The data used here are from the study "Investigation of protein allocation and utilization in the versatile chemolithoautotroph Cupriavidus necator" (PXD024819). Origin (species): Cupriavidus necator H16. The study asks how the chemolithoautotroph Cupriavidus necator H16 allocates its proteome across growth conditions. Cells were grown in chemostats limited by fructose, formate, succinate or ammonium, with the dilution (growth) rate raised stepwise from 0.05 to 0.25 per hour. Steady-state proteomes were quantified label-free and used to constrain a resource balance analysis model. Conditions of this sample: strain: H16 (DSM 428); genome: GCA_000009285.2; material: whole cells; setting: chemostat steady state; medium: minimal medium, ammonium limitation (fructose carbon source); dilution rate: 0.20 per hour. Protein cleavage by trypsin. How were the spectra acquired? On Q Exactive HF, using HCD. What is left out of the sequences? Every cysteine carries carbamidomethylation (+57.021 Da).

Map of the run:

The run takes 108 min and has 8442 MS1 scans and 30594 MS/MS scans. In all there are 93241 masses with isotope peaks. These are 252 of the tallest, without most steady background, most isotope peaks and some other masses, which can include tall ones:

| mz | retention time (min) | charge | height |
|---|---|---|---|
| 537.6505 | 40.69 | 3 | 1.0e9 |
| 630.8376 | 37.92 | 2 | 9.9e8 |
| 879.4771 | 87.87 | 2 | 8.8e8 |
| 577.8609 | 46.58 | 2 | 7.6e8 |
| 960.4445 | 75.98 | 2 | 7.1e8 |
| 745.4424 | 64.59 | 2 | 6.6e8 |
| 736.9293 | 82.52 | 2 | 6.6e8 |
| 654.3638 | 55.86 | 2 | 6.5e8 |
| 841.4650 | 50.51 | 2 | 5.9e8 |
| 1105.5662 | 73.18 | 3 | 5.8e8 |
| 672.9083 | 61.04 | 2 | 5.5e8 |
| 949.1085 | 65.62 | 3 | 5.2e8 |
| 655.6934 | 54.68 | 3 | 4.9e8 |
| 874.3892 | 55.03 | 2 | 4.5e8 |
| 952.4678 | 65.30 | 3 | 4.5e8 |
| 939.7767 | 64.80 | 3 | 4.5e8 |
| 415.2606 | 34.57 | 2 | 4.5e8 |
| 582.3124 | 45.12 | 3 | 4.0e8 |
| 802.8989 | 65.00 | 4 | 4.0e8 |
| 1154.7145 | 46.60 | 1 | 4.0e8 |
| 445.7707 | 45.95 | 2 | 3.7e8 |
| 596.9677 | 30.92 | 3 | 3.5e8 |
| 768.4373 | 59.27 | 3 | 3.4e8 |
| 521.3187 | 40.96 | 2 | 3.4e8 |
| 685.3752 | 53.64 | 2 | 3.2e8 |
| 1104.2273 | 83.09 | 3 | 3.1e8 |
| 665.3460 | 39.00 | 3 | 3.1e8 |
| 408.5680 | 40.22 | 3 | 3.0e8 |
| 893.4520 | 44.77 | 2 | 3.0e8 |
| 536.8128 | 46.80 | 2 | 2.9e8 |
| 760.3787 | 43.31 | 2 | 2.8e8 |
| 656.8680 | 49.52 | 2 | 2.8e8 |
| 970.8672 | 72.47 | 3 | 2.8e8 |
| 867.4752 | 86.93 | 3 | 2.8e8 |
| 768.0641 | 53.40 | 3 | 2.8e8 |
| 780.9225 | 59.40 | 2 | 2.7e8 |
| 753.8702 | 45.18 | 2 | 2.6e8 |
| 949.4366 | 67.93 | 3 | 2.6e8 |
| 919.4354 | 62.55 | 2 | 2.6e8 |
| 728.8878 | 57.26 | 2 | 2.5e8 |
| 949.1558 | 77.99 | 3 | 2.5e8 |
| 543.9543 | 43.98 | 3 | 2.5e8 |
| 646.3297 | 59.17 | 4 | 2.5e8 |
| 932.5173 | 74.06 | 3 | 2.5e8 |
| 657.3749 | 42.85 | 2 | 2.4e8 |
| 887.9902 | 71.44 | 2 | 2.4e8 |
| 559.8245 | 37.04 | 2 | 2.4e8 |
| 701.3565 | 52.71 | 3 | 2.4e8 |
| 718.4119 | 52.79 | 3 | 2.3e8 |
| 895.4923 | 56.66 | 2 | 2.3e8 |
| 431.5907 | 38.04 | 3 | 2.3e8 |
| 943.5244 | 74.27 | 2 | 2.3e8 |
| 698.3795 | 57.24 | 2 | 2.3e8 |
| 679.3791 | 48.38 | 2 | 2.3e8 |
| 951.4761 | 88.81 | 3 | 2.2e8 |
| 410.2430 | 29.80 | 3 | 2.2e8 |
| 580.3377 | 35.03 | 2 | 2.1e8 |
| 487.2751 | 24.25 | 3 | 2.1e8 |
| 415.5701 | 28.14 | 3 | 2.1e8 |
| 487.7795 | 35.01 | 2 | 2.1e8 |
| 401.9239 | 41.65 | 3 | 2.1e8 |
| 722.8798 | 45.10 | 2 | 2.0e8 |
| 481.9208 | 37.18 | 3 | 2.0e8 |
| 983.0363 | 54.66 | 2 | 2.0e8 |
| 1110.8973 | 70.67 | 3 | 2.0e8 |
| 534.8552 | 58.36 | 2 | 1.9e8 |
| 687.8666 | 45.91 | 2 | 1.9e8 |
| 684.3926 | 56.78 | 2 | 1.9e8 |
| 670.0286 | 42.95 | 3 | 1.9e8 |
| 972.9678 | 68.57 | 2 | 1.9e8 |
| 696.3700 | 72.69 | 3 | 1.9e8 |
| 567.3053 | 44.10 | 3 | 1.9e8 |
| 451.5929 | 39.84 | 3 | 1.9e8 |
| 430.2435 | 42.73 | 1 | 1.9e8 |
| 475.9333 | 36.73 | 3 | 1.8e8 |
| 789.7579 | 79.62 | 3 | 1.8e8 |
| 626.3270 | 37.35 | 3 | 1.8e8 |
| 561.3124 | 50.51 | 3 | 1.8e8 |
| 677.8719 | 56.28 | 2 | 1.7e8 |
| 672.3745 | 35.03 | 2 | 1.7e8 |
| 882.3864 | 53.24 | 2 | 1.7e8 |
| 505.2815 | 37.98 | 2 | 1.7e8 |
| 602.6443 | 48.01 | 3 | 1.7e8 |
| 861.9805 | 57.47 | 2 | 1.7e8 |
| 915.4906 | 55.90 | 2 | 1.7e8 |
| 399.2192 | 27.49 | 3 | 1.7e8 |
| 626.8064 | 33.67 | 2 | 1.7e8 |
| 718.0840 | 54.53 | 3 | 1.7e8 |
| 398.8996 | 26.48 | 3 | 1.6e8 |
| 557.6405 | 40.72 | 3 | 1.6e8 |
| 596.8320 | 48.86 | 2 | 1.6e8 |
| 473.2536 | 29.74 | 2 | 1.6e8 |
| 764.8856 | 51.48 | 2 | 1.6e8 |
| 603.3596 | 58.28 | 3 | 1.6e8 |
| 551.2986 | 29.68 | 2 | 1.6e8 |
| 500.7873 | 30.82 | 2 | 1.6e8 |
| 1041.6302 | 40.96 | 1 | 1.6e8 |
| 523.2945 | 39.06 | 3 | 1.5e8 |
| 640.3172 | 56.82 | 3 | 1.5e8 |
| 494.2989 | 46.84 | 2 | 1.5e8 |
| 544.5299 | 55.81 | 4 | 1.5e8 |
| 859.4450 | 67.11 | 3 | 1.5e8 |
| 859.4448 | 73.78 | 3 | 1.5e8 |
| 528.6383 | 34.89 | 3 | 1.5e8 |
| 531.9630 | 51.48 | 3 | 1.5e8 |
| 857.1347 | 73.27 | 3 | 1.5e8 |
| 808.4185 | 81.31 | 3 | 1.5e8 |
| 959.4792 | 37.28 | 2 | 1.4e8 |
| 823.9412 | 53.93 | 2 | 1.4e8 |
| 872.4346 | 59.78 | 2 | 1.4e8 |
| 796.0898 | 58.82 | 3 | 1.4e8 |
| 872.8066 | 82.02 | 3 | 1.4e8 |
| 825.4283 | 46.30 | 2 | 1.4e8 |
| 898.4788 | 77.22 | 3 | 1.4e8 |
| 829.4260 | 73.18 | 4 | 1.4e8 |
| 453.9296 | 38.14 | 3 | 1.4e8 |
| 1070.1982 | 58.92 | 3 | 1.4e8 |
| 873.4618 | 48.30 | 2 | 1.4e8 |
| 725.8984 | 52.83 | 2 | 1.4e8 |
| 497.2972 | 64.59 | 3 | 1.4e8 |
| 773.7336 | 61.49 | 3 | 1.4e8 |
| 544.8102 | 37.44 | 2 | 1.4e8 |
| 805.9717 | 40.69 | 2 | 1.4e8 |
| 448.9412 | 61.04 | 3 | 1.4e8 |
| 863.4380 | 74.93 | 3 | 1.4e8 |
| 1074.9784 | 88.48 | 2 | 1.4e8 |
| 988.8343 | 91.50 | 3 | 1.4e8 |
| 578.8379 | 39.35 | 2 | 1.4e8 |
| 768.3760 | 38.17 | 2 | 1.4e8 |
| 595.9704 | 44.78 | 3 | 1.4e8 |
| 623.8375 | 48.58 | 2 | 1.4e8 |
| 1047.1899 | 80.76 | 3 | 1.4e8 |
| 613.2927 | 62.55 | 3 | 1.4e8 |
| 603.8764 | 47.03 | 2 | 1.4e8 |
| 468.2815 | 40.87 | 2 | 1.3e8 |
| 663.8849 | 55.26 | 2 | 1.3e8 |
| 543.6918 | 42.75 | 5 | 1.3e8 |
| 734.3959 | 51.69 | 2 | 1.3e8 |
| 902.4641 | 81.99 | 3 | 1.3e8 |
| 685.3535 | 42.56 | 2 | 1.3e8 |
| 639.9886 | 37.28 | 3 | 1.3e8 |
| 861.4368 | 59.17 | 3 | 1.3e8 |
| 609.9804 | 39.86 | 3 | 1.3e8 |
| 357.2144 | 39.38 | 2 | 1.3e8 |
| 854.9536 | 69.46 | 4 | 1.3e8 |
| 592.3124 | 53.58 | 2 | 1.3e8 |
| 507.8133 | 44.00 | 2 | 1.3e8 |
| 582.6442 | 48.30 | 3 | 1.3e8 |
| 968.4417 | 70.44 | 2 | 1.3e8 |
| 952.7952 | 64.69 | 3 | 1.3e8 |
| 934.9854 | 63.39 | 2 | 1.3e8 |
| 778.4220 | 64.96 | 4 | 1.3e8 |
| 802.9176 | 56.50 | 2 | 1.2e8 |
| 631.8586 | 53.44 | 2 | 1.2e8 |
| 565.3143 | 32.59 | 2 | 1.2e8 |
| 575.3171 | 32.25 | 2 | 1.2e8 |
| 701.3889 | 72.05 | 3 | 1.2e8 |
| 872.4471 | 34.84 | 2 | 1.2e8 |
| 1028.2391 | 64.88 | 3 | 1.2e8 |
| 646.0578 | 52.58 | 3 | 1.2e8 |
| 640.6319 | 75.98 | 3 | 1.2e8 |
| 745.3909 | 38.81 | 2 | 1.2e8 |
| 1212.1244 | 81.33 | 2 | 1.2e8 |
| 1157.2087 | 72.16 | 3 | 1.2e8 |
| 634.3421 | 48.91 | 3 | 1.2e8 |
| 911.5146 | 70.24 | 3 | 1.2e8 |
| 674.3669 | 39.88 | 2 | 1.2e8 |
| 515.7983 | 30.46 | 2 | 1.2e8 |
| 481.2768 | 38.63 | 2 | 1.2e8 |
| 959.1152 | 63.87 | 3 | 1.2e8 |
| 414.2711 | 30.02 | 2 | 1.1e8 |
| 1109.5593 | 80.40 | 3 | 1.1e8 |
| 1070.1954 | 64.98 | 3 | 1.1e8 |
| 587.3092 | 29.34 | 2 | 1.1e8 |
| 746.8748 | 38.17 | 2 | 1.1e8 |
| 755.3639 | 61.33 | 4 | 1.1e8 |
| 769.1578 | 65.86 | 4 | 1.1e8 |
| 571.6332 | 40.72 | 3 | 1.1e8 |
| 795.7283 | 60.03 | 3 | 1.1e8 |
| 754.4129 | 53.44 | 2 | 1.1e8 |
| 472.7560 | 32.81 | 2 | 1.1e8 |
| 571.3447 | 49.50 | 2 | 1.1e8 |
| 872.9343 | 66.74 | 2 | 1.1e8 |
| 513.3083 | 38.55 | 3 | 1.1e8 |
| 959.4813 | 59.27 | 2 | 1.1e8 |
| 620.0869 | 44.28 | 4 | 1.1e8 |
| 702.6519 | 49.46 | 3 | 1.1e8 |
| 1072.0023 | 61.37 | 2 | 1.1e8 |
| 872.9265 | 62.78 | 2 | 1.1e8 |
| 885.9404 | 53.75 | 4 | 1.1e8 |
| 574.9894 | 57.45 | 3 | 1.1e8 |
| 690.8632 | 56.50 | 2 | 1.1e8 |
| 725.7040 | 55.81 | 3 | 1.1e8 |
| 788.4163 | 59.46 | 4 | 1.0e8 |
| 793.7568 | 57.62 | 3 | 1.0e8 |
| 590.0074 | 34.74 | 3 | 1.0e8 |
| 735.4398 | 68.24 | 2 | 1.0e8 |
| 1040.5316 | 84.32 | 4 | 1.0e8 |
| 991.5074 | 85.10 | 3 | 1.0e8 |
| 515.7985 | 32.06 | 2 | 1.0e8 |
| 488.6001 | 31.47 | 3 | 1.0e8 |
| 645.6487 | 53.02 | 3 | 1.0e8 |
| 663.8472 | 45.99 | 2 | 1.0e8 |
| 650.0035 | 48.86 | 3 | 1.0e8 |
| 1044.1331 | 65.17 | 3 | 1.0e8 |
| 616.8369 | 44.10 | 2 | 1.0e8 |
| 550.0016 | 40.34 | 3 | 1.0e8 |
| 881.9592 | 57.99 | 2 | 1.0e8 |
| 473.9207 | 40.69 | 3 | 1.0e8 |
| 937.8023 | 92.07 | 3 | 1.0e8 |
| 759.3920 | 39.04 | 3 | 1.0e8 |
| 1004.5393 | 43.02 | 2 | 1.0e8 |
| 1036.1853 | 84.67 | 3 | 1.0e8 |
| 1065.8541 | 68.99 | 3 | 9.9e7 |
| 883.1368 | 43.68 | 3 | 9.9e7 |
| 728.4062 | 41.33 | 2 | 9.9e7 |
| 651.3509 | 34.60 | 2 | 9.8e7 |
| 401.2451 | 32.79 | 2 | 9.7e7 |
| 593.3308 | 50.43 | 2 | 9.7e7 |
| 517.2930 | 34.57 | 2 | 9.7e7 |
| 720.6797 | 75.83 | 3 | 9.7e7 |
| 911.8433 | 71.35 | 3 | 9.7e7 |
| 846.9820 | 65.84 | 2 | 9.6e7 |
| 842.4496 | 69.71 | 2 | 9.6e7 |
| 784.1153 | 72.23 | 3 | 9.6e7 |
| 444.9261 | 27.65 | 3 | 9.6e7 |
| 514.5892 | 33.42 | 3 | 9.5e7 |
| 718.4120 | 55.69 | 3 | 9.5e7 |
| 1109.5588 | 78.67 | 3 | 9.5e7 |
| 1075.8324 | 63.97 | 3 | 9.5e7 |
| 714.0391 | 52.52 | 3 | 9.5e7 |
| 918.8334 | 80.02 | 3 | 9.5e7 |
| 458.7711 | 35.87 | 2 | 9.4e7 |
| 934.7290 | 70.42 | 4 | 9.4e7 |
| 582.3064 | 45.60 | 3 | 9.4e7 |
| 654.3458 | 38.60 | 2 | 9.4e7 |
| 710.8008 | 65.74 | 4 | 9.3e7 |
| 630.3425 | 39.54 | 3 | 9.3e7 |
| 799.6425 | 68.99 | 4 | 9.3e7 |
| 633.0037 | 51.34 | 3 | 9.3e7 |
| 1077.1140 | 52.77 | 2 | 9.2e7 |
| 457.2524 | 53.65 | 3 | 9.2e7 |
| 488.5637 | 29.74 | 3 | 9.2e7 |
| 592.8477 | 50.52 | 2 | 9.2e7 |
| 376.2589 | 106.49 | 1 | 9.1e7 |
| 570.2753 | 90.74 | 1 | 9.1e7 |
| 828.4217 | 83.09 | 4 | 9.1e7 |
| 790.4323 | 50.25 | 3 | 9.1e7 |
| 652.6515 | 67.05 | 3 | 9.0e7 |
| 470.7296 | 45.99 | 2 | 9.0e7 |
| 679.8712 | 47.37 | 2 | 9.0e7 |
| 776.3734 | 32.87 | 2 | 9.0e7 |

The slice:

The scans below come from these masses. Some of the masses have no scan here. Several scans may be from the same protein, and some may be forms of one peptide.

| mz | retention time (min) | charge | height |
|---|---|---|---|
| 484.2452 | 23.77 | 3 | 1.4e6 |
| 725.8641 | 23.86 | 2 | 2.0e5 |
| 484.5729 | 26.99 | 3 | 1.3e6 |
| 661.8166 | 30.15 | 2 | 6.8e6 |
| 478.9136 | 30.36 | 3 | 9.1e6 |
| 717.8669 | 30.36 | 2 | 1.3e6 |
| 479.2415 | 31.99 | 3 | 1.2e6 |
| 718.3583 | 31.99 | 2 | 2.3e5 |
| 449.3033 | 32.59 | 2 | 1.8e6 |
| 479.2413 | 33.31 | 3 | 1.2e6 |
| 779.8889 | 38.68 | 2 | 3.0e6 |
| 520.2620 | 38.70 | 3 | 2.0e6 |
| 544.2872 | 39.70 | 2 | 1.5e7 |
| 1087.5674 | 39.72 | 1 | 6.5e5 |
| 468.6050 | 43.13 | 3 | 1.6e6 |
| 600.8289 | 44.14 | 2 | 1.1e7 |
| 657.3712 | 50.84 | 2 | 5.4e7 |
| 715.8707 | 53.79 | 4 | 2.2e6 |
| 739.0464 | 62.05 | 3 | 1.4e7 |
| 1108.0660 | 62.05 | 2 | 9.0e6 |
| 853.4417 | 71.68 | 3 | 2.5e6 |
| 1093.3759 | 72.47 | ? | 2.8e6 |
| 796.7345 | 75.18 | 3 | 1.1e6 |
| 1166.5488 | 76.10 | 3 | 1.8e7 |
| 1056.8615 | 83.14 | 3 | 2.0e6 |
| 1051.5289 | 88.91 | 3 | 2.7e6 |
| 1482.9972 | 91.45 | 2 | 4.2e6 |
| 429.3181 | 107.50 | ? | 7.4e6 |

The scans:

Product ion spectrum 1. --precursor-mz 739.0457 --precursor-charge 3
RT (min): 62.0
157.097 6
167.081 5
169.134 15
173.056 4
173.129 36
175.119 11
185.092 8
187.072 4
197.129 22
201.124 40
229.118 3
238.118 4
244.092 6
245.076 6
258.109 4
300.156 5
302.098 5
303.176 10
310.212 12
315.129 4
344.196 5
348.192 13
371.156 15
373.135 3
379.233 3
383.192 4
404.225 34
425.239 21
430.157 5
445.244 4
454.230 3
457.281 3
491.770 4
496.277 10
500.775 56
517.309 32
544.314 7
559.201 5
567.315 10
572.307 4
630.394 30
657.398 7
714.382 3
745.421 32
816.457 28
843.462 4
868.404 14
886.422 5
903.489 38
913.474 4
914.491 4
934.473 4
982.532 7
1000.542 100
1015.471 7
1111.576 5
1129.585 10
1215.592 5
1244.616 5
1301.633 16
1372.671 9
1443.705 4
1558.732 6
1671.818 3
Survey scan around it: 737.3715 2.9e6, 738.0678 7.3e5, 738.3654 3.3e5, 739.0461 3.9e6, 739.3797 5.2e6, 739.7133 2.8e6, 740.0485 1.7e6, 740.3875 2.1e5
Putative IDs: {"SLFPVIDAAGDEPSADLLTQR": "low, 50%", "SIFPVIDAAGDEPSADLLTQR": "low, 50%"}
From: DNA starvation/stationary phase protection protein (H16_A3108, Q0K738)
Interpreted peaks (best match):
175.119 y1
303.176 y2
404.225 y3
517.309 y4
630.394 y5
745.421 y6
816.457 y7
903.489 y8
1000.542 y9
500.775 y9++
1129.585 y10
1244.616 y11
1301.633 y12
1372.671 y13
1443.705 y14
1558.732 y15
1671.818 y16
934.473 y18++
201.124 b2
348.192 b3
445.244 b4
544.314 b5
657.398 b6
843.462 b8
914.491 b9
1215.592 b12
982.532 y9-H2O
491.770 y9-H2O++
1111.576 y10-H2O
173.129 a2
157.097 int(PS-CO)
167.081 int(PS-H2O)
169.134 int(PV-CO)
173.056 int(GD)
185.092 int(PS)
187.072 int(DA)
197.129 int(PV)
229.118 int(ID)
244.092 int(AGD)
245.076 int(DE)
258.109 int(DAA)
300.156 int(IDA)
302.098 int(GDE)
310.212 int(PVI)
315.129 int(DAAG)
344.196 int(FPV)
371.156 int(PSAD)
373.135 int(AGDE)
425.239 int(PVID)
457.281 int(LFPV)
496.277 int(PVIDA)
567.315 int(PVIDAA)

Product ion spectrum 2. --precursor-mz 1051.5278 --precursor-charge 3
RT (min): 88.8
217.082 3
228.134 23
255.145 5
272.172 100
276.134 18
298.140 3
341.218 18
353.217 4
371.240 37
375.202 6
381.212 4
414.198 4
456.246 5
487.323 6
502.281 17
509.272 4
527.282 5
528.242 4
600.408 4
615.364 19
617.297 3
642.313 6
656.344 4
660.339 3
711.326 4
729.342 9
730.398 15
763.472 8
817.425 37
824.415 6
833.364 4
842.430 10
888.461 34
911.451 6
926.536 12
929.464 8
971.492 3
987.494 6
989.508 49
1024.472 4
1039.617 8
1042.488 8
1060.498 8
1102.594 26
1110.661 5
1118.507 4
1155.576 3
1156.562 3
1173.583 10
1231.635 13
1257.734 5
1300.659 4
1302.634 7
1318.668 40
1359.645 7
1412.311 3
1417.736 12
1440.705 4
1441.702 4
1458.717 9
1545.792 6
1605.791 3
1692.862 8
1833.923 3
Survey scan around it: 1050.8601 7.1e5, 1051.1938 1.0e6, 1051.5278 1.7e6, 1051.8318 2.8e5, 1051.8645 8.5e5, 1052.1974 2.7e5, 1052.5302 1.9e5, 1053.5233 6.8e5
Putative IDs: {"NLIDADSLSMIEGVFQVSELTASDIMVPR picked at isotope +2": "very high, 99%"}
From: Magnesium and cobalt efflux protein CorC (corC, Q0KE96)
Interpreted peaks:
272.172 y2
371.240 y3
502.281 y4
615.364 y5
730.398 y6
817.425 y7
888.461 y8
989.508 y9
1102.594 y10
1231.635 y11
1318.668 y12
1417.736 y13
1545.792 y14
1692.862 y15
228.134 b2
341.218 b3
456.246 b4
527.282 b5
642.313 b6
729.342 b7
842.430 b8
929.464 b9
1060.498 b10
1173.583 b11
1302.634 b12
1359.645 b13
1458.717 b14
1605.791 b15
255.145 y2-NH3
971.492 y9-H2O
1300.659 y12-H2O
509.272 b5-H2O
711.326 b7-H2O
824.415 b8-H2O
911.451 b9-H2O
1042.488 b10-H2O
1155.576 b11-H2O
1156.562 b11-NH3
1440.705 b14-H2O
217.082 int(SE)
276.134 int(FQ)
375.202 int(VFQ)
1441.702 b14-H2O M+1

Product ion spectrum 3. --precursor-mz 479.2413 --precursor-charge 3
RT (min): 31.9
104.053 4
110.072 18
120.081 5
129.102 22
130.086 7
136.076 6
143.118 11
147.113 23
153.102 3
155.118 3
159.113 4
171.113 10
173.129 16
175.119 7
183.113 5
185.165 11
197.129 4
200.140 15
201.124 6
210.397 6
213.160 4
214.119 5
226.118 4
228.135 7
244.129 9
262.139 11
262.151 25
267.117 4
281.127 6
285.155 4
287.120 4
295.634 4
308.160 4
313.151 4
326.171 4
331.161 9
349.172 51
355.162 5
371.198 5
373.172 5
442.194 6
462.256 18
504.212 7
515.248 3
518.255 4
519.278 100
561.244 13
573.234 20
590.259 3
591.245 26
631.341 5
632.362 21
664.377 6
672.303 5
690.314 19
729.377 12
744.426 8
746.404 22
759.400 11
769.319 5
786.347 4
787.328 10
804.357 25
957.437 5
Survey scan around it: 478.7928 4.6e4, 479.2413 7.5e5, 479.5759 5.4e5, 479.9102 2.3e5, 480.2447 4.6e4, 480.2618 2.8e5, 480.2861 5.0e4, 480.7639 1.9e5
Putative IDs: {"KN(deam)EMSVNIGISDK": "very high, 98%"}
From: DNA starvation/stationary phase protection protein (H16_A3108, Q0K738)
Interpreted peaks:
147.113 y1
262.139 y2
349.172 y3
462.256 y4
519.278 y5
632.362 y6
746.404 y7
244.129 b2
373.172 b3
504.212 b4
591.245 b5
690.314 b6
804.357 b7
129.102 y1-H2O
130.086 y1-NH3
331.161 y3-H2O
729.377 y7-NH3
226.118 b2-H2O
355.162 b3-H2O
573.234 b5-H2O
287.120 b5-H2O++
672.303 b6-H2O
786.347 b7-H2O
787.328 b7-NH3
957.437 b9-NH3
143.118 int(IG-CO)
171.113 int(IG)
173.129 int(IS-CO)
183.113 int(IS-H2O)
200.140 int(NI-CO)
201.124 int(IS)
214.119 int(VN)
228.135 int(NI)
285.155 int(NIG)
104.053 imm(M)

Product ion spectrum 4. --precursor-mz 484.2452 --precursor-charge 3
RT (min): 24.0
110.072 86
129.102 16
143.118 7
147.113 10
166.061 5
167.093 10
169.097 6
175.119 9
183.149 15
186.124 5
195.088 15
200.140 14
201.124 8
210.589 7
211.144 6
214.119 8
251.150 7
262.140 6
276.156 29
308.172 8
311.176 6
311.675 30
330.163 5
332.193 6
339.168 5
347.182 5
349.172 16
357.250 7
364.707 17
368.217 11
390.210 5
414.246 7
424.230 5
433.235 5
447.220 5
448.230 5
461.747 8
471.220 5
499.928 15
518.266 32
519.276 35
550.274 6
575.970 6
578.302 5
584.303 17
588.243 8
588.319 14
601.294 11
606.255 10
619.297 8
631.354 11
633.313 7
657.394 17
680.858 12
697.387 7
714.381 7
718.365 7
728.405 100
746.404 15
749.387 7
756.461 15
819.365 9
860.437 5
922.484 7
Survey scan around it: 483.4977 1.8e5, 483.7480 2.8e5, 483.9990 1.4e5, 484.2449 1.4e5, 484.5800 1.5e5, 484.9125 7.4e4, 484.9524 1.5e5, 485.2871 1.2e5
Compared with scan 3, this peptide measures about 15.01 Da heavier. The peaks in common include that scan's y1, y2, y3, y5 and y7. Shifted by that mass: scan 3's b5 to 606.255, b7 to 819.365.
Putative IDs: {"KNEM(ox)SVNIGISDK": "very high, 99%"}
From: DNA starvation/stationary phase protection protein (H16_A3108, Q0K738)
Interpreted peaks:
147.113 y1
262.140 y2
349.172 y3
519.276 y5
746.404 y7
606.255 b5
819.365 b7
129.102 y1-H2O
308.172 y6-NH3++
588.243 b5-H2O

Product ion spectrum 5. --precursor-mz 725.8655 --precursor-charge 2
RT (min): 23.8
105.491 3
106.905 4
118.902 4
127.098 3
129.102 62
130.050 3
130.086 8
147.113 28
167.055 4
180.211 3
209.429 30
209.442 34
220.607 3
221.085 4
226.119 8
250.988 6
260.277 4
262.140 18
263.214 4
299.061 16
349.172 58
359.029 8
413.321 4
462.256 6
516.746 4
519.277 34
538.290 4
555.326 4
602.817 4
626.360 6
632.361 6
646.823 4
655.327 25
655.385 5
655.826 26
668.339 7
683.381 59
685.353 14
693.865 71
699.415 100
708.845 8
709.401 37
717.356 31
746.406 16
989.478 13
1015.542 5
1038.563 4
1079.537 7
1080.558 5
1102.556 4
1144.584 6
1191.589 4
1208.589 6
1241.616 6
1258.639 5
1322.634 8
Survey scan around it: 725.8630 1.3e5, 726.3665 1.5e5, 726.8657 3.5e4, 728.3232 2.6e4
Same neutral mass as scan 4, at another charge and at about the same time. Recurring here: that scan's y1, y2, y3, y5 and y7.
Putative IDs: {"KNEM(ox)SVNIGISDK": "very high, 99%"}
From: DNA starvation/stationary phase protection protein (H16_A3108, Q0K738)
Interpreted peaks:
147.113 y1
262.140 y2
349.172 y3
462.256 y4
519.277 y5
632.361 y6
746.406 y7
1079.537 y10
1208.589 y11
1322.634 y12
989.478 b9
1102.556 b10
129.102 y1-H2O
130.086 y1-NH3
1015.542 y10-CH4SO
1144.584 y11-CH4SO
226.119 b2-NH3
1038.563 b10-CH4SO
693.865 p-CH4SO++
717.356 p-NH3++

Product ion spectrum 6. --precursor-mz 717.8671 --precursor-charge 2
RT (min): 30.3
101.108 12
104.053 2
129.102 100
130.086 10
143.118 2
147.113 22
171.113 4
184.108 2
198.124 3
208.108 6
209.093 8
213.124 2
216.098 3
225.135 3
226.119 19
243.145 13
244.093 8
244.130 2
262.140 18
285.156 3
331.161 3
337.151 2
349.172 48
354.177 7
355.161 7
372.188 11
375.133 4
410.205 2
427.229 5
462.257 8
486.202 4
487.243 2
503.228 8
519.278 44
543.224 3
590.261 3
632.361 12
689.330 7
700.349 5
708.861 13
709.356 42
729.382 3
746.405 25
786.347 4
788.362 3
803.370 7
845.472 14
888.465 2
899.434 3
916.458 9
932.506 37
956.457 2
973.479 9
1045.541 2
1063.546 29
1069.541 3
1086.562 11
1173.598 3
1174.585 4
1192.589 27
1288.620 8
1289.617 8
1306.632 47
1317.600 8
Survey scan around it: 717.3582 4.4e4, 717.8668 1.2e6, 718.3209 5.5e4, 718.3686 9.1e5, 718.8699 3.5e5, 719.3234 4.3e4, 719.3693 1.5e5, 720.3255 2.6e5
Against scan 3, this peptide measures about 0.98 Da lighter. Recurring here: scan 3's y1, y2, y3, y4, y5, y6 and y7. Moved by the same mass: that scan's b2 to 243.145, b3 to 372.188, b4 to 503.228, b5 to 590.261, b6 to 689.330.
Putative IDs: {"KNEMSVNIGISDK": "very high, 99%"}
From: DNA starvation/stationary phase protection protein (H16_A3108, Q0K738)
Interpreted peaks:
147.113 y1
262.140 y2
349.172 y3
462.257 y4
519.278 y5
632.361 y6
746.405 y7
845.472 y8
932.506 y9
1063.546 y10
1192.589 y11
1306.632 y12
243.145 b2
372.188 b3
503.228 b4
590.261 b5
689.330 b6
803.370 b7
916.458 b8
973.479 b9
487.243 b9++
1086.562 b10
1173.598 b11
1288.620 b12
129.102 y1-H2O
130.086 y1-NH3
244.130 y2-H2O
331.161 y3-H2O
729.382 y7-NH3
1045.541 y10-H2O
1174.585 y11-H2O
1289.617 y12-NH3
225.135 b2-H2O
226.119 b2-NH3
354.177 b3-H2O
355.161 b3-NH3
486.202 b4-NH3
786.347 b7-NH3
899.434 b8-NH3
956.457 b9-NH3
1069.541 b10-NH3
101.108 a1
888.465 a8
708.861 p-H2O++
709.356 p-NH3++
143.118 int(IG-CO)
171.113 int(IG)
216.098 int(NE-CO)
244.093 int(NE)
285.156 int(NIG)
375.133 int(NEM)
104.053 imm(M)

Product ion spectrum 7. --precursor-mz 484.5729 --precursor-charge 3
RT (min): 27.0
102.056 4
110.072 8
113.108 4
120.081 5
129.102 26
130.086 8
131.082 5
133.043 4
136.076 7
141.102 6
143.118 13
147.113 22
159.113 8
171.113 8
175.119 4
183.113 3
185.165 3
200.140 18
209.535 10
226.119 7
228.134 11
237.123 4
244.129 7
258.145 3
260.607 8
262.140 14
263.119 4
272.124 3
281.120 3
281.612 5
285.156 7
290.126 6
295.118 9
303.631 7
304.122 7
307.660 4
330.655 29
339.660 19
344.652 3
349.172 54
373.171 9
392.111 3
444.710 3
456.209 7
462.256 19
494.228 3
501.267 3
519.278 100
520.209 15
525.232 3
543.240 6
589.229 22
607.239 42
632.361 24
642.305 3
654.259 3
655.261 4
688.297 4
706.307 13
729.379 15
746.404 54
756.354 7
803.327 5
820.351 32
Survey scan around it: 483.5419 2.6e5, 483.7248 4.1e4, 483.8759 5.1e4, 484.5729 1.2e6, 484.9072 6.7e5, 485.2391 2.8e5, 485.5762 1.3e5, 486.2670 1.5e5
Against scan 5, this peptide measures about 0.98 Da heavier. Shared peaks include that scan's y1, y2, y3, y4, y5, y6 and y7.
Putative IDs: {"KN(deam)EM(ox)SVNIGISDK": "very high, 98%"}
From: DNA starvation/stationary phase protection protein (H16_A3108, Q0K738)
Interpreted peaks:
147.113 y1
262.140 y2
349.172 y3
462.256 y4
519.278 y5
632.361 y6
746.404 y7
244.129 b2
373.171 b3
520.209 b4
260.607 b4++
607.239 b5
304.122 b5++
706.307 b6
820.351 b7
129.102 y1-H2O
130.086 y1-NH3
501.267 y5-H2O
729.379 y7-NH3
226.119 b2-H2O
456.209 b4-CH4SO
543.240 b5-CH4SO
589.229 b5-H2O
295.118 b5-H2O++
642.305 b6-CH4SO
688.297 b6-H2O
344.652 b6-H2O++
756.354 b7-CH4SO
803.327 b7-NH3
143.118 int(IG-CO)
171.113 int(IG)
200.140 int(NI-CO)
228.134 int(NI)
258.145 int(GIS)
285.156 int(NIG)
392.111 int(N(deam)EM(ox))
102.056 imm(E)

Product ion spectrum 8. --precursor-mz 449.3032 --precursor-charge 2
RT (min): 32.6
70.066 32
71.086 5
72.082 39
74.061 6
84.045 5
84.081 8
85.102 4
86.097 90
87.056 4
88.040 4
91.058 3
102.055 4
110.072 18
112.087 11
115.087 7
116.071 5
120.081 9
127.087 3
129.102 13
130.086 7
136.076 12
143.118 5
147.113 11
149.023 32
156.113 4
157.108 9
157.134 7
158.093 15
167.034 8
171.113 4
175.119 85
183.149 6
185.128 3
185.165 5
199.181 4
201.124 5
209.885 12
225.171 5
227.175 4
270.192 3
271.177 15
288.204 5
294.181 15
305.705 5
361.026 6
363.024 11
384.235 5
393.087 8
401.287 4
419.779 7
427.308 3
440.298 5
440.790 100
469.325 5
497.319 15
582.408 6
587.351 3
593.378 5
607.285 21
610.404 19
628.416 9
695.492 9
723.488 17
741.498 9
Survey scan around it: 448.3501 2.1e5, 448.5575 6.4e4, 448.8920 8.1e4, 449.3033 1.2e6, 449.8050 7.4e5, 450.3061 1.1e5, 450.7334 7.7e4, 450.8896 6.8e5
Putative IDs: {"RLNILLR": "high, 95%"}
From: Magnesium and cobalt efflux protein CorC (corC, Q0KE96)
Interpreted peaks:
175.119 y1
288.204 y2
401.287 y3
628.416 y5
741.498 y6
270.192 b2
384.235 b3
497.319 b4
610.404 b5
305.705 b5++
723.488 b6
157.108 y1-H2O
158.093 y1-NH3
271.177 y2-NH3
593.378 b5-NH3
469.325 a4
582.408 a5
695.492 a6
440.298 p-H2O++
440.790 p-NH3++
199.181 int(IL-CO)
227.175 int(IL)
86.097 imm(L/I)
87.056 imm(N)
112.087 imm(R-NH3)

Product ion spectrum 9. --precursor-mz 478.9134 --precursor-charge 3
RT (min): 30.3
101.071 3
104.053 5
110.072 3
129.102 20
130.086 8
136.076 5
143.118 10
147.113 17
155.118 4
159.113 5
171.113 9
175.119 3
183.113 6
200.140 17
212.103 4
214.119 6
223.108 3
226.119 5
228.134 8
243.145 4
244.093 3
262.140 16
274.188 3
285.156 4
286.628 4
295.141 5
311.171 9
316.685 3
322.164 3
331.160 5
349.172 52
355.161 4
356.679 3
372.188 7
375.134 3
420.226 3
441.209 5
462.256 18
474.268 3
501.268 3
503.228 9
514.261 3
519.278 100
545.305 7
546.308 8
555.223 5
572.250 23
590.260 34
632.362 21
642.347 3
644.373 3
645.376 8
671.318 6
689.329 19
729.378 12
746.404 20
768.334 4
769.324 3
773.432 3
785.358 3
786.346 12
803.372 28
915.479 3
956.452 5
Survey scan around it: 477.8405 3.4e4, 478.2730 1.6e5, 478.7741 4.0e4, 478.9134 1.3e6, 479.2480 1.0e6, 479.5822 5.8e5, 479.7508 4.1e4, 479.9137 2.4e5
The same neutral mass as scan 6, at another charge and at about the same time. Shared peaks include scan 6's b7, y1, y2, y3, y4, y5, y6 and y7.
Putative IDs: {"KNEMSVNIGISDK": "very high, 99%"}
From: DNA starvation/stationary phase protection protein (H16_A3108, Q0K738)
Interpreted peaks:
147.113 y1
262.140 y2
349.172 y3
462.256 y4
519.278 y5
632.362 y6
316.685 y6++
746.404 y7
243.145 b2
372.188 b3
503.228 b4
590.260 b5
689.329 b6
803.372 b7
129.102 y1-H2O
130.086 y1-NH3
331.160 y3-H2O
501.268 y5-H2O
729.378 y7-NH3
915.479 y9-NH3
226.119 b2-NH3
355.161 b3-NH3
572.250 b5-H2O
286.628 b5-H2O++
671.318 b6-H2O
785.358 b7-H2O
786.346 b7-NH3
956.452 b9-NH3
143.118 int(IG-CO)
171.113 int(IG)
200.140 int(NI-CO)
214.119 int(VN)
228.134 int(NI)
244.093 int(NE)
285.156 int(NIG)
375.134 int(NEM)
104.053 imm(M)

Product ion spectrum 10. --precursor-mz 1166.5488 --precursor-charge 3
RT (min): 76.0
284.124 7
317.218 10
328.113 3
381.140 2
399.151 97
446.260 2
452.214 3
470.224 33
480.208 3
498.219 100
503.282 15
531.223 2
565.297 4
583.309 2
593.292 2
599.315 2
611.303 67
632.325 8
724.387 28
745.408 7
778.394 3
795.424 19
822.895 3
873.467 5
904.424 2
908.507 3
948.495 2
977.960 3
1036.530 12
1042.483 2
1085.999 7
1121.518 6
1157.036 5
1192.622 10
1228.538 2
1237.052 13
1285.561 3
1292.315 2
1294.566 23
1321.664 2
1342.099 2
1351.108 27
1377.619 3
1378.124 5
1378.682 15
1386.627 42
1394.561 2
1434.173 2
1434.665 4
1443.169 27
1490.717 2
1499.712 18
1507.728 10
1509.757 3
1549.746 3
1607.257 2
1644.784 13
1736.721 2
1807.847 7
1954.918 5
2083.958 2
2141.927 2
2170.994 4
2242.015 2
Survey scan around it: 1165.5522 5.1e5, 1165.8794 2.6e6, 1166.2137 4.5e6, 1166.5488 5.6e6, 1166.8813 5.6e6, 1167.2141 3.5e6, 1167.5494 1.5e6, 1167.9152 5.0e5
Putative IDs: no reliable match

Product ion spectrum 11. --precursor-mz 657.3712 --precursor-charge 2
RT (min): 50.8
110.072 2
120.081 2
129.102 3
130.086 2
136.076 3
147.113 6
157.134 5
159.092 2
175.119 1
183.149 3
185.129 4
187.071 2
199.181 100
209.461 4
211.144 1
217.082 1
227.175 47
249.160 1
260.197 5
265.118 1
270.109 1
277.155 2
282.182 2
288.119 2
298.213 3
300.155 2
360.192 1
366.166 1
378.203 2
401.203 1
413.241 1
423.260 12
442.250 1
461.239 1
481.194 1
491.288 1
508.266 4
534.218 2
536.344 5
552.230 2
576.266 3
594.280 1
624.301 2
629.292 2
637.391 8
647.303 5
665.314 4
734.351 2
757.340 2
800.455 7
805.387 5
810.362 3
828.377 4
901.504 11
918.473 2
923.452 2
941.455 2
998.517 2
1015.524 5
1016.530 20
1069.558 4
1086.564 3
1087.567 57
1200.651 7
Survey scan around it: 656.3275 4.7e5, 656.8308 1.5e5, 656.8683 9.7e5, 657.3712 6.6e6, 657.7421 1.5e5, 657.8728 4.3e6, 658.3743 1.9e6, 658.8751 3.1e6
Putative IDs: {"LLADTYTLYLK": "very high, 99%"}
From: DNA starvation/stationary phase protection protein (H16_A3108, Q0K738)
Interpreted peaks:
147.113 y1
260.197 y2
423.260 y3
536.344 y4
637.391 y5
800.455 y6
901.504 y7
1016.530 y8
1087.567 y9
1200.651 y10
227.175 b2
298.213 b3
413.241 b4
129.102 y1-H2O
130.086 y1-NH3
442.250 y7-H2O++
998.517 y8-H2O
1069.558 y9-H2O
199.181 a2
157.134 int(LA-CO)
185.129 int(LA)
187.071 int(AD)
217.082 int(DT)
249.160 int(LY-CO)
265.118 int(TY)
270.109 int(ADT-H2O)
277.155 int(LY)
288.119 int(ADT)
300.155 int(LAD)
360.192 int(YTL-H2O)
366.166 int(TYT)
378.203 int(YTL)
401.203 int(LADT)
481.194 int(DTYT)
491.288 int(TLYL)
136.076 imm(Y)

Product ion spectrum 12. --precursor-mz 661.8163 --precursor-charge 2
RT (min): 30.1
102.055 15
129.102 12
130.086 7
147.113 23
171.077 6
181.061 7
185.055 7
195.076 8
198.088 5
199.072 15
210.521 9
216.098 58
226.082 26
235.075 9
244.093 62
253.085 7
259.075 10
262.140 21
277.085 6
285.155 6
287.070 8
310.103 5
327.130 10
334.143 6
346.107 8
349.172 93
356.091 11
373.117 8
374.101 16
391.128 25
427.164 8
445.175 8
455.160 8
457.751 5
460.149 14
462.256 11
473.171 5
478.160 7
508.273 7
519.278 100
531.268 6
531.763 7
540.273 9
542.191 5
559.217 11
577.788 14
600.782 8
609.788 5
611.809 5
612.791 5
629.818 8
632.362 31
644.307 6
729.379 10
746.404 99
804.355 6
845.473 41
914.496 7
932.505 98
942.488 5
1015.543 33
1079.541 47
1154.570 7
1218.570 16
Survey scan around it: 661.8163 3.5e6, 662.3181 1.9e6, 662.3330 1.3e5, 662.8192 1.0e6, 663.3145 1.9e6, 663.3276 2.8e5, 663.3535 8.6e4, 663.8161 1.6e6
Relative to scan 4, the neutral mass is about 128.10 Da lighter. Shared peaks include that scan's y1, y2, y3, y5 and y7. Moved by the same mass: scan 4's b5 to 478.160 (b4 here).
Putative IDs: {"NEM(ox)SVNIGISDK": "very high, 99%"}
From: DNA starvation/stationary phase protection protein (H16_A3108, Q0K738)
Interpreted peaks:
147.113 y1
262.140 y2
349.172 y3
462.256 y4
519.278 y5
632.362 y6
746.404 y7
845.473 y8
932.505 y9
1079.541 y10
540.273 y10++
244.093 b2
391.128 b3
478.160 b4
804.355 b7
129.102 y1-H2O
130.086 y1-NH3
729.379 y7-NH3
914.496 y9-H2O
457.751 y9-H2O++
1015.543 y10-CH4SO
508.273 y10-CH4SO++
531.268 y10-H2O++
531.763 y10-NH3++
226.082 b2-H2O
327.130 b3-CH4SO
373.117 b3-H2O
374.101 b3-NH3
460.149 b4-H2O
559.217 b5-H2O
216.098 a2
629.818 p-CH4SO++
235.075 int(M(ox)S)
259.075 int(EM(ox)-H2O)
277.085 int(EM(ox))
285.155 int(NIG)
334.143 int(M(ox)SV)
102.055 imm(E)

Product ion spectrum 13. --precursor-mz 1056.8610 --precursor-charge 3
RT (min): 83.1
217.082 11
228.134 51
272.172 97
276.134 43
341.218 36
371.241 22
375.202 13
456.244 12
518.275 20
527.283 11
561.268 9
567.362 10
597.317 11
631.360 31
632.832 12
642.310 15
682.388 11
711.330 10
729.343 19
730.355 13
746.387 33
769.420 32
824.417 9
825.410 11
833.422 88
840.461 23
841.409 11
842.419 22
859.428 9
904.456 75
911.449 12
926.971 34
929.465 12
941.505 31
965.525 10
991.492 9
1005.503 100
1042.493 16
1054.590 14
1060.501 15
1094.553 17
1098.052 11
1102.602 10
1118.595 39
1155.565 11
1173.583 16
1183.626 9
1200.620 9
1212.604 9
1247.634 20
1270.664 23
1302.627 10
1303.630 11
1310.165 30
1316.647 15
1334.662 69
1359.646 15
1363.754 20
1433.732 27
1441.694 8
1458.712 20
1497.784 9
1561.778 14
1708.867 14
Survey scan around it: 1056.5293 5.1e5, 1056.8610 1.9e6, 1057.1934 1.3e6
Putative IDs: {"NLIDADSLSMIEGVFQVSELTASDIM(ox)VPR picked at isotope +2": "very high, 99%"}
From: Magnesium and cobalt efflux protein CorC (corC, Q0KE96)
Interpreted peaks:
272.172 y2
371.241 y3
518.275 y4
631.360 y5
746.387 y6
833.422 y7
904.456 y8
1005.503 y9
1118.595 y10
1247.634 y11
1334.662 y12
1433.732 y13
1561.778 y14
1708.867 y15
228.134 b2
341.218 b3
456.244 b4
527.283 b5
642.310 b6
729.343 b7
842.419 b8
929.465 b9
1060.501 b10
1173.583 b11
1302.627 b12
1359.646 b13
1458.712 b14
567.362 y5-CH4SO
682.388 y6-CH4SO
769.420 y7-CH4SO
840.461 y8-CH4SO
941.505 y9-CH4SO
1054.590 y10-CH4SO
1183.626 y11-CH4SO
1270.664 y12-CH4SO
1316.647 y12-H2O
1497.784 y14-CH4SO
711.330 b7-H2O
824.417 b8-H2O
911.449 b9-H2O
1042.493 b10-H2O
1155.565 b11-H2O
1441.694 b14-NH3
217.082 int(SE)
276.134 int(FQ)
375.202 int(VFQ)
1303.630 b12 M+1

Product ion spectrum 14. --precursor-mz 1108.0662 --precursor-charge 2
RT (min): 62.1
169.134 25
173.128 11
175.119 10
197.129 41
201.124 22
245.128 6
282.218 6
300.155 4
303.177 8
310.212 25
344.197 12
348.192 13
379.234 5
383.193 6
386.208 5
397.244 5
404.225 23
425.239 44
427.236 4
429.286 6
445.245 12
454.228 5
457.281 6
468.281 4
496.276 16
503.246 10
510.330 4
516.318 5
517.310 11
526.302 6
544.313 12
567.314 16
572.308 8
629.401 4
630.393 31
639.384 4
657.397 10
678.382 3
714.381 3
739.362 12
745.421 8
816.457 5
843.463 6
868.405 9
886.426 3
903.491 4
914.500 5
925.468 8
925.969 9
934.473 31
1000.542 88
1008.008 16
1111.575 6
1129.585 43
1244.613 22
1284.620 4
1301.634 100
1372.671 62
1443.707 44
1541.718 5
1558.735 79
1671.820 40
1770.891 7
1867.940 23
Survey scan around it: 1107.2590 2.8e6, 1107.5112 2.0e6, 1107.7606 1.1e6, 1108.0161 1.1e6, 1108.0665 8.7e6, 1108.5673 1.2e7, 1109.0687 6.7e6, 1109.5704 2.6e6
Putative IDs: {"SLFPVIDAAGDEPSADLLTQR": "low, 50%", "SIFPVIDAAGDEPSADLLTQR": "low, 50%"}
From: DNA starvation/stationary phase protection protein (H16_A3108, Q0K738)
Interpreted peaks (best match):
175.119 y1
303.177 y2
404.225 y3
517.310 y4
630.393 y5
745.421 y6
816.457 y7
903.491 y8
1000.542 y9
1129.585 y10
1244.613 y11
1301.634 y12
1372.671 y13
1443.707 y14
1558.735 y15
1671.820 y16
1770.891 y17
1867.940 y18
934.473 y18++
1008.008 y19++
201.124 b2
348.192 b3
445.245 b4
544.313 b5
657.397 b6
843.463 b8
914.500 b9
1111.575 y10-H2O
1541.718 y15-NH3
925.468 y18-H2O++
925.969 y18-NH3++
427.236 b4-H2O
526.302 b5-H2O
639.384 b6-H2O
173.128 a2
516.318 a5
629.401 a6
169.134 int(PV-CO)
197.129 int(PV)
245.128 int(FP)
300.155 int(IDA)
310.212 int(PVI)
344.197 int(FPV)
425.239 int(PVID)
457.281 int(LFPV)
496.276 int(PVIDA)
567.314 int(PVIDAA)

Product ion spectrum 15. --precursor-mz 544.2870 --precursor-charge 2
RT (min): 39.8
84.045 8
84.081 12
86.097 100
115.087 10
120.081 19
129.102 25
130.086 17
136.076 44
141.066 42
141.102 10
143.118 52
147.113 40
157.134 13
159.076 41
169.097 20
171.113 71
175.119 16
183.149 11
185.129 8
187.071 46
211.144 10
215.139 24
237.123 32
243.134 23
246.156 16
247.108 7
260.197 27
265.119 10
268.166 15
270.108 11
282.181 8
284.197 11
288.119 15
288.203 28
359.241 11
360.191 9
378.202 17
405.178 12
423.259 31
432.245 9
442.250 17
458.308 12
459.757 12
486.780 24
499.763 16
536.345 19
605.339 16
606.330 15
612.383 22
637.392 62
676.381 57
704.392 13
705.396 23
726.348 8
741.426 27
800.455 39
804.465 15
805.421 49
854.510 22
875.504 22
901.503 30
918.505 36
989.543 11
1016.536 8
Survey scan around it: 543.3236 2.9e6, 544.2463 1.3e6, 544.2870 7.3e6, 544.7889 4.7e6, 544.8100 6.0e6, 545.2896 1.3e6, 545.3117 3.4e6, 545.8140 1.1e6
Relative to scan 11, the neutral mass is about 226.17 Da lighter. The peaks in common include that scan's y1, y2, y3, y4, y5, y6, y7 and y8. Moved by the same mass: scan 11's b4 to 187.071 (b2 here).
Putative IDs: {"ADTYTLYLK": "very high, 99%"}
From: DNA starvation/stationary phase protection protein (H16_A3108, Q0K738)
Interpreted peaks:
147.113 y1
260.197 y2
423.259 y3
536.345 y4
637.392 y5
800.455 y6
901.503 y7
1016.536 y8
187.071 b2
288.119 b3
129.102 y1-H2O
130.086 y1-NH3
442.250 y7-H2O++
499.763 y8-H2O++
270.108 b3-H2O
159.076 a2
360.191 int(YTL-H2O)
378.202 int(YTL)
84.081 imm(K-NH3)
86.097 imm(L/I)
136.076 imm(Y)

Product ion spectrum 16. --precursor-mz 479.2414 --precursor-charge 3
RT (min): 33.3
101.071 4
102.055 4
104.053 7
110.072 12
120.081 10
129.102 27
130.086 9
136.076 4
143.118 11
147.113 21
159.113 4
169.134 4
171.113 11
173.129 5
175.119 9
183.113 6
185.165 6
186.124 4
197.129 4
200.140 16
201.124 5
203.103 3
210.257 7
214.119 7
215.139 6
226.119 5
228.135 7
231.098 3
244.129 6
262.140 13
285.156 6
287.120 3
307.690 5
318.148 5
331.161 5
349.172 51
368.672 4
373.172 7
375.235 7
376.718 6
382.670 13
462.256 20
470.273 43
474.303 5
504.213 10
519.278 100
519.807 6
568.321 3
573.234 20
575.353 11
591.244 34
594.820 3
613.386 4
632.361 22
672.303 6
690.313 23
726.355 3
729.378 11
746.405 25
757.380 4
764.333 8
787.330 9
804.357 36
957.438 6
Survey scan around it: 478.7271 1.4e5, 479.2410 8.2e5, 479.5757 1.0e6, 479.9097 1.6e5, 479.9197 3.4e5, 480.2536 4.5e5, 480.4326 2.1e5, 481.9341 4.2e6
The same precursor as scan 3. Shared peaks include scan 3's b7, y1, y2, y3, y4, y5, y6 and y7.
Putative IDs: {"KN(deam)EMSVNIGISDK": "very high, 98%"}
From: DNA starvation/stationary phase protection protein (H16_A3108, Q0K738)
Interpreted peaks:
147.113 y1
262.140 y2
349.172 y3
462.256 y4
519.278 y5
632.361 y6
746.405 y7
244.129 b2
373.172 b3
504.213 b4
591.244 b5
690.313 b6
804.357 b7
129.102 y1-H2O
130.086 y1-NH3
331.161 y3-H2O
729.378 y7-NH3
226.119 b2-H2O
573.234 b5-H2O
287.120 b5-H2O++
672.303 b6-H2O
787.330 b7-NH3
957.438 b9-NH3
143.118 int(IG-CO)
171.113 int(IG)
173.129 int(IS-CO)
183.113 int(IS-H2O)
186.124 int(VN-CO)
200.140 int(NI-CO)
201.124 int(IS)
214.119 int(VN)
228.135 int(NI)
285.156 int(NIG)
318.148 int(MSV)
102.055 imm(E)
104.053 imm(M)

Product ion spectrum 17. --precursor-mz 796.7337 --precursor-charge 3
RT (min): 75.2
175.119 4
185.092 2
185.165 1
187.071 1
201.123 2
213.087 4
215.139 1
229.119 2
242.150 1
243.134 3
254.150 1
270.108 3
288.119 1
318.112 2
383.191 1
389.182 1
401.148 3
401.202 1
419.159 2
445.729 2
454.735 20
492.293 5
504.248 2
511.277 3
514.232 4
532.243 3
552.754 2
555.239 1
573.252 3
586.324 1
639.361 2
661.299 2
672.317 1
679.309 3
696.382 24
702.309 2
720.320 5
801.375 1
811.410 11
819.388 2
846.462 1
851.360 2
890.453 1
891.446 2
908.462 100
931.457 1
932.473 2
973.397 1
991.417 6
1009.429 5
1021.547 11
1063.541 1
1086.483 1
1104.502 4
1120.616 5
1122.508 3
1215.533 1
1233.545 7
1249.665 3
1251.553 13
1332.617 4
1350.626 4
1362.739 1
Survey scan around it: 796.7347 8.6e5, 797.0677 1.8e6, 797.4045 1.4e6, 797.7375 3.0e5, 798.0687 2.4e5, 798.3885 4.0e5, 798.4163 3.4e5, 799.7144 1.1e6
Putative IDs: not identified

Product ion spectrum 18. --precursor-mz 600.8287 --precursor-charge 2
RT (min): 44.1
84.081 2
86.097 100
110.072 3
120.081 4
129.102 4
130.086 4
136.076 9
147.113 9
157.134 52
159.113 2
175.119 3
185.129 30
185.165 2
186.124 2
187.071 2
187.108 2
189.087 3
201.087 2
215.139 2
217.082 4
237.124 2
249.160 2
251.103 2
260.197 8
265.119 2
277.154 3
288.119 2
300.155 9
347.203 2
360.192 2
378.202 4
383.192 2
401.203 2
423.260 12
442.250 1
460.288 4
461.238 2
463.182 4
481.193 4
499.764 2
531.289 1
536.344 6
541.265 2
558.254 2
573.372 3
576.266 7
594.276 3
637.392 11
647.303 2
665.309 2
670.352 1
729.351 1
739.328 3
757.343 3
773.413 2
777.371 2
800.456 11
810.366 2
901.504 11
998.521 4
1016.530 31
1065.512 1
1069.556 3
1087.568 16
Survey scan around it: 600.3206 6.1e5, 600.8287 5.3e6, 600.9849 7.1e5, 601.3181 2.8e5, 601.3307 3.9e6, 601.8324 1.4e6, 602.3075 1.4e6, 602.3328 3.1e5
Against scan 15, the neutral mass is about 113.08 Da heavier. The peaks in common include that scan's y1, y2, y3, y4, y5, y6, y7 and y8. Shifted by that mass: scan 15's b2 to 300.155 (b3 here), b3 to 401.203 (b4 here).
Putative IDs: {"LADTYTLYLK": "very high, 99%"}
From: DNA starvation/stationary phase protection protein (H16_A3108, Q0K738)
Interpreted peaks:
147.113 y1
260.197 y2
423.260 y3
536.344 y4
637.392 y5
800.456 y6
901.504 y7
1016.530 y8
1087.568 y9
185.129 b2
300.155 b3
401.203 b4
665.309 b6
129.102 y1-H2O
130.086 y1-NH3
442.250 y7-H2O++
998.521 y8-H2O
499.764 y8-H2O++
1069.556 y9-H2O
383.192 b4-H2O
647.303 b6-H2O
157.134 a2
187.071 int(AD)
189.087 int(DT-CO)
215.139 int(TL)
217.082 int(DT)
237.124 int(TY-CO)
249.160 int(LY-CO)
265.119 int(TY)
277.154 int(LY)
288.119 int(ADT)
360.192 int(YTL-H2O)
378.202 int(YTL)
481.193 int(DTYT)
541.265 int(YTLY)
84.081 imm(K-NH3)
86.097 imm(L/I)
136.076 imm(Y)

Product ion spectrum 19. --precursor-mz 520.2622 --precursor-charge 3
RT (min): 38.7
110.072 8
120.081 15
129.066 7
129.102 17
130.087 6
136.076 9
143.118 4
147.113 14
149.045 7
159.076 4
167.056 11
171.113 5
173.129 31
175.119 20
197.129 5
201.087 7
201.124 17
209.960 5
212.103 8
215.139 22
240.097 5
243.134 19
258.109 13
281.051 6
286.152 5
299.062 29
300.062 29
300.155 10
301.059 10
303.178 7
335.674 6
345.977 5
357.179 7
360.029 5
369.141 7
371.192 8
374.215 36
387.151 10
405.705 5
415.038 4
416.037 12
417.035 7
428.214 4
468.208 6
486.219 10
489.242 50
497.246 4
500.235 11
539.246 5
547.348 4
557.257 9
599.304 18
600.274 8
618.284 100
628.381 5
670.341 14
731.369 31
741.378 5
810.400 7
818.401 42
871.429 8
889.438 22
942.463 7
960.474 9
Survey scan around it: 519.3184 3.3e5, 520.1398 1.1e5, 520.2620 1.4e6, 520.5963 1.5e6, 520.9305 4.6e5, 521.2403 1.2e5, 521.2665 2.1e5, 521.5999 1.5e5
Putative IDs: {"IEGAEVAASLEDAQR": "very high, 99%"}
From: Dihydrofolate reductase (folA2, Q0K888)
Interpreted peaks:
175.119 y1
303.178 y2
374.215 y3
489.242 y4
618.284 y5
731.369 y6
818.401 y7
889.438 y8
960.474 y9
243.134 b2
300.155 b3
371.192 b4
500.235 b5
599.304 b6
670.341 b7
741.378 b8
286.152 y2-NH3
600.274 y5-H2O
357.179 y6-H2O++
871.429 y8-H2O
942.463 y9-H2O
810.400 b9-H2O
215.139 a2
129.066 int(GA)
143.118 int(VA-CO)
159.076 int(AS)
171.113 int(VA)
173.129 int(SL-CO)
201.087 int(AE)
201.124 int(SL)
240.097 int(EGA-H2O)
258.109 int(EGA)
387.151 int(EGAE)

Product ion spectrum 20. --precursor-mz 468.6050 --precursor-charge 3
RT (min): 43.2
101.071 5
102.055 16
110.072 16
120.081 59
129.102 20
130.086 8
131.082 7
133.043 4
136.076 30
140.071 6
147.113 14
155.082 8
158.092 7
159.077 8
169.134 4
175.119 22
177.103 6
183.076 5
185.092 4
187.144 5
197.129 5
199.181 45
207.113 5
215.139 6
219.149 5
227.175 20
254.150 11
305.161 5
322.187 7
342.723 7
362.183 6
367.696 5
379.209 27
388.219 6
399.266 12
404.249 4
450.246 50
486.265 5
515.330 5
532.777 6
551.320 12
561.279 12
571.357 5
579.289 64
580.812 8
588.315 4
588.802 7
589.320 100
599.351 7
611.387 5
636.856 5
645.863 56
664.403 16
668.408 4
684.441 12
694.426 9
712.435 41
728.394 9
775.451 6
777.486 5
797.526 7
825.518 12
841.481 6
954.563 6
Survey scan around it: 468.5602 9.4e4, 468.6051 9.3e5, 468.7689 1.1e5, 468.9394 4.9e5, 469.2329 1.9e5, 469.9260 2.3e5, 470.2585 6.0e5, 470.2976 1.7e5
Putative IDs: {"LLLRDTIEAGFR": "very high, 99%"}
From: Medium/long-chain acyl-CoA thioesterase YigI (paaI2, Q0KFG4)
Interpreted peaks:
175.119 y1
322.187 y2
379.209 y3
450.246 y4
579.289 y5
532.777 y9++
589.320 y10++
645.863 y11++
227.175 b2
611.387 b5
712.435 b6
825.518 b7
954.563 b8
158.092 y1-NH3
305.161 y2-NH3
362.183 y3-NH3
561.279 y5-H2O
580.812 y10-NH3++
636.856 y11-H2O++
694.426 b6-H2O
199.181 a2
684.441 a6
797.526 a7
187.144 int(TI-CO)
197.129 int(TI-H2O)
215.139 int(TI)
486.265 int(LRDT)
102.055 imm(E)
120.081 imm(F)

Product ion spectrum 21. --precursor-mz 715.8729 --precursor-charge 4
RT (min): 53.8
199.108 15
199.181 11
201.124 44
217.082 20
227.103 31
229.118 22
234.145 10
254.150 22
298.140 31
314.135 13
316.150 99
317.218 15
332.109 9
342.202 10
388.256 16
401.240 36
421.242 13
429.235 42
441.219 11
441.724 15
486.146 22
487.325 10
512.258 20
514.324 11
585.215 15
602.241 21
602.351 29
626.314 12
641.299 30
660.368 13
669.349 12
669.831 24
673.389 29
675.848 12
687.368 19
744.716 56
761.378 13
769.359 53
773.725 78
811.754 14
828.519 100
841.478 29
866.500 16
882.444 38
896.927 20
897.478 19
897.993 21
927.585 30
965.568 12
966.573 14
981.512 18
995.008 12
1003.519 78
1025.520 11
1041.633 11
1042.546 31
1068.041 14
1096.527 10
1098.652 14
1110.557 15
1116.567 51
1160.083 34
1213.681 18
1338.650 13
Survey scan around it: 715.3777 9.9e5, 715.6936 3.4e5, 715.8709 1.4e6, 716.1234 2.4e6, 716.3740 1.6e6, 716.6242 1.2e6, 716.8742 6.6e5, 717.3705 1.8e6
Putative IDs: {"LSDLISPEPDTRAELLEVLQEAHER": "very high, 99%"}
From: Magnesium and cobalt efflux protein CorC (corC, Q0KE96)
Interpreted peaks:
441.219 y3
512.258 y4
641.299 y5
769.359 y6
882.444 y7
441.724 y7++
981.512 y8
1110.557 y9
897.478 y15++
1003.519 y17++
669.349 y17+++
1068.041 y18++
1116.567 y19++
744.716 y19+++
1160.083 y20++
773.725 y20+++
201.124 b2
316.150 b3
429.235 b4
995.008 y17-NH3++
298.140 b3-H2O
401.240 a4
199.108 int(PE-CO)
217.082 int(DT)
227.103 int(PE)
229.118 int(DL)
314.135 int(SPE)
342.202 int(DLI)

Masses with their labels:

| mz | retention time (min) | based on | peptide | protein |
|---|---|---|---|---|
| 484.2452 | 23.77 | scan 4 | KNEM(ox)SVNIGISDK | DNA starvation/stationary phase protection protein (Q0K738) |
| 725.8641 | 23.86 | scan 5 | KNEM(ox)SVNIGISDK | DNA starvation/stationary phase protection protein (Q0K738) |
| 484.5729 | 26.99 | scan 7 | KN(deam)EM(ox)SVNIGISDK | DNA starvation/stationary phase protection protein (Q0K738) |
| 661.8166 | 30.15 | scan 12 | NEM(ox)SVNIGISDK | DNA starvation/stationary phase protection protein (Q0K738) |
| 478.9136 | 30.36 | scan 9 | KNEMSVNIGISDK | DNA starvation/stationary phase protection protein (Q0K738) |
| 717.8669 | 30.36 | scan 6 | KNEMSVNIGISDK | DNA starvation/stationary phase protection protein (Q0K738) |
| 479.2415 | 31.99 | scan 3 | KN(deam)EMSVNIGISDK | DNA starvation/stationary phase protection protein (Q0K738) |
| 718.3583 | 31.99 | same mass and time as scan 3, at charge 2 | KN(deam)EMSVNIGISDK | DNA starvation/stationary phase protection protein (Q0K738) |
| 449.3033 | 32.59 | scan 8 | RLNILLR | corC |
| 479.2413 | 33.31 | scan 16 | KN(deam)EMSVNIGISDK | DNA starvation/stationary phase protection protein (Q0K738) |
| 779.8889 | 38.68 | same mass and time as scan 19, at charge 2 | IEGAEVAASLEDAQR | folA2 |
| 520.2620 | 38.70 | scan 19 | IEGAEVAASLEDAQR | folA2 |
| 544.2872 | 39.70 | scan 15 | ADTYTLYLK | DNA starvation/stationary phase protection protein (Q0K738) |
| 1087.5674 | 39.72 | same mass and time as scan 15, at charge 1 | ADTYTLYLK | DNA starvation/stationary phase protection protein (Q0K738) |
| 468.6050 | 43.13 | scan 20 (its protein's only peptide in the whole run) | LLLRDTIEAGFR | paaI2 (rests on one peptide) |
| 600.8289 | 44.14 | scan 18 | LADTYTLYLK | DNA starvation/stationary phase protection protein (Q0K738) |
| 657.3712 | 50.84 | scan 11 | LLADTYTLYLK | DNA starvation/stationary phase protection protein (Q0K738) |
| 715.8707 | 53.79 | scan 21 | LSDLISPEPDTRAELLEVLQEAHER | corC |
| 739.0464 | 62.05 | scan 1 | SLFPVIDAAGDEPSADLLTQR (I or L uncertain) | DNA starvation/stationary phase protection protein (Q0K738) |
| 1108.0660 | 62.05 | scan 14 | SLFPVIDAAGDEPSADLLTQR (I or L uncertain) | DNA starvation/stationary phase protection protein (Q0K738) |
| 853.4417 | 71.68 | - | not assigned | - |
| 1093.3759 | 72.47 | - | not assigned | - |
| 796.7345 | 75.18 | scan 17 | not assigned | - |
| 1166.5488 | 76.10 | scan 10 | not assigned | - |
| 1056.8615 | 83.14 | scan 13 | NLIDADSLSMIEGVFQVSELTASDIM(ox)VPR picked at isotope +2 | corC |
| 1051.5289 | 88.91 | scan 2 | NLIDADSLSMIEGVFQVSELTASDIMVPR picked at isotope +2 | corC |
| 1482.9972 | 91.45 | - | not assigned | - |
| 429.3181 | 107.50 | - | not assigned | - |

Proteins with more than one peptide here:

- Scans 1, 3, 4, 5, 6, 7, 9, 11, 12, 14, 15, 16 and 18: 6 peptides of DNA starvation/stationary phase protection protein (H16_A3108, Q0K738). These scans cover residues 4-16, 28-38 and 125-145 of its 161 residues.
- Scans 2, 8, 13 and 21: 3 peptides of Magnesium and cobalt efflux protein CorC (corC, Q0KE96). These scans cover residues 26-79 and 151-157 of its 295 residues.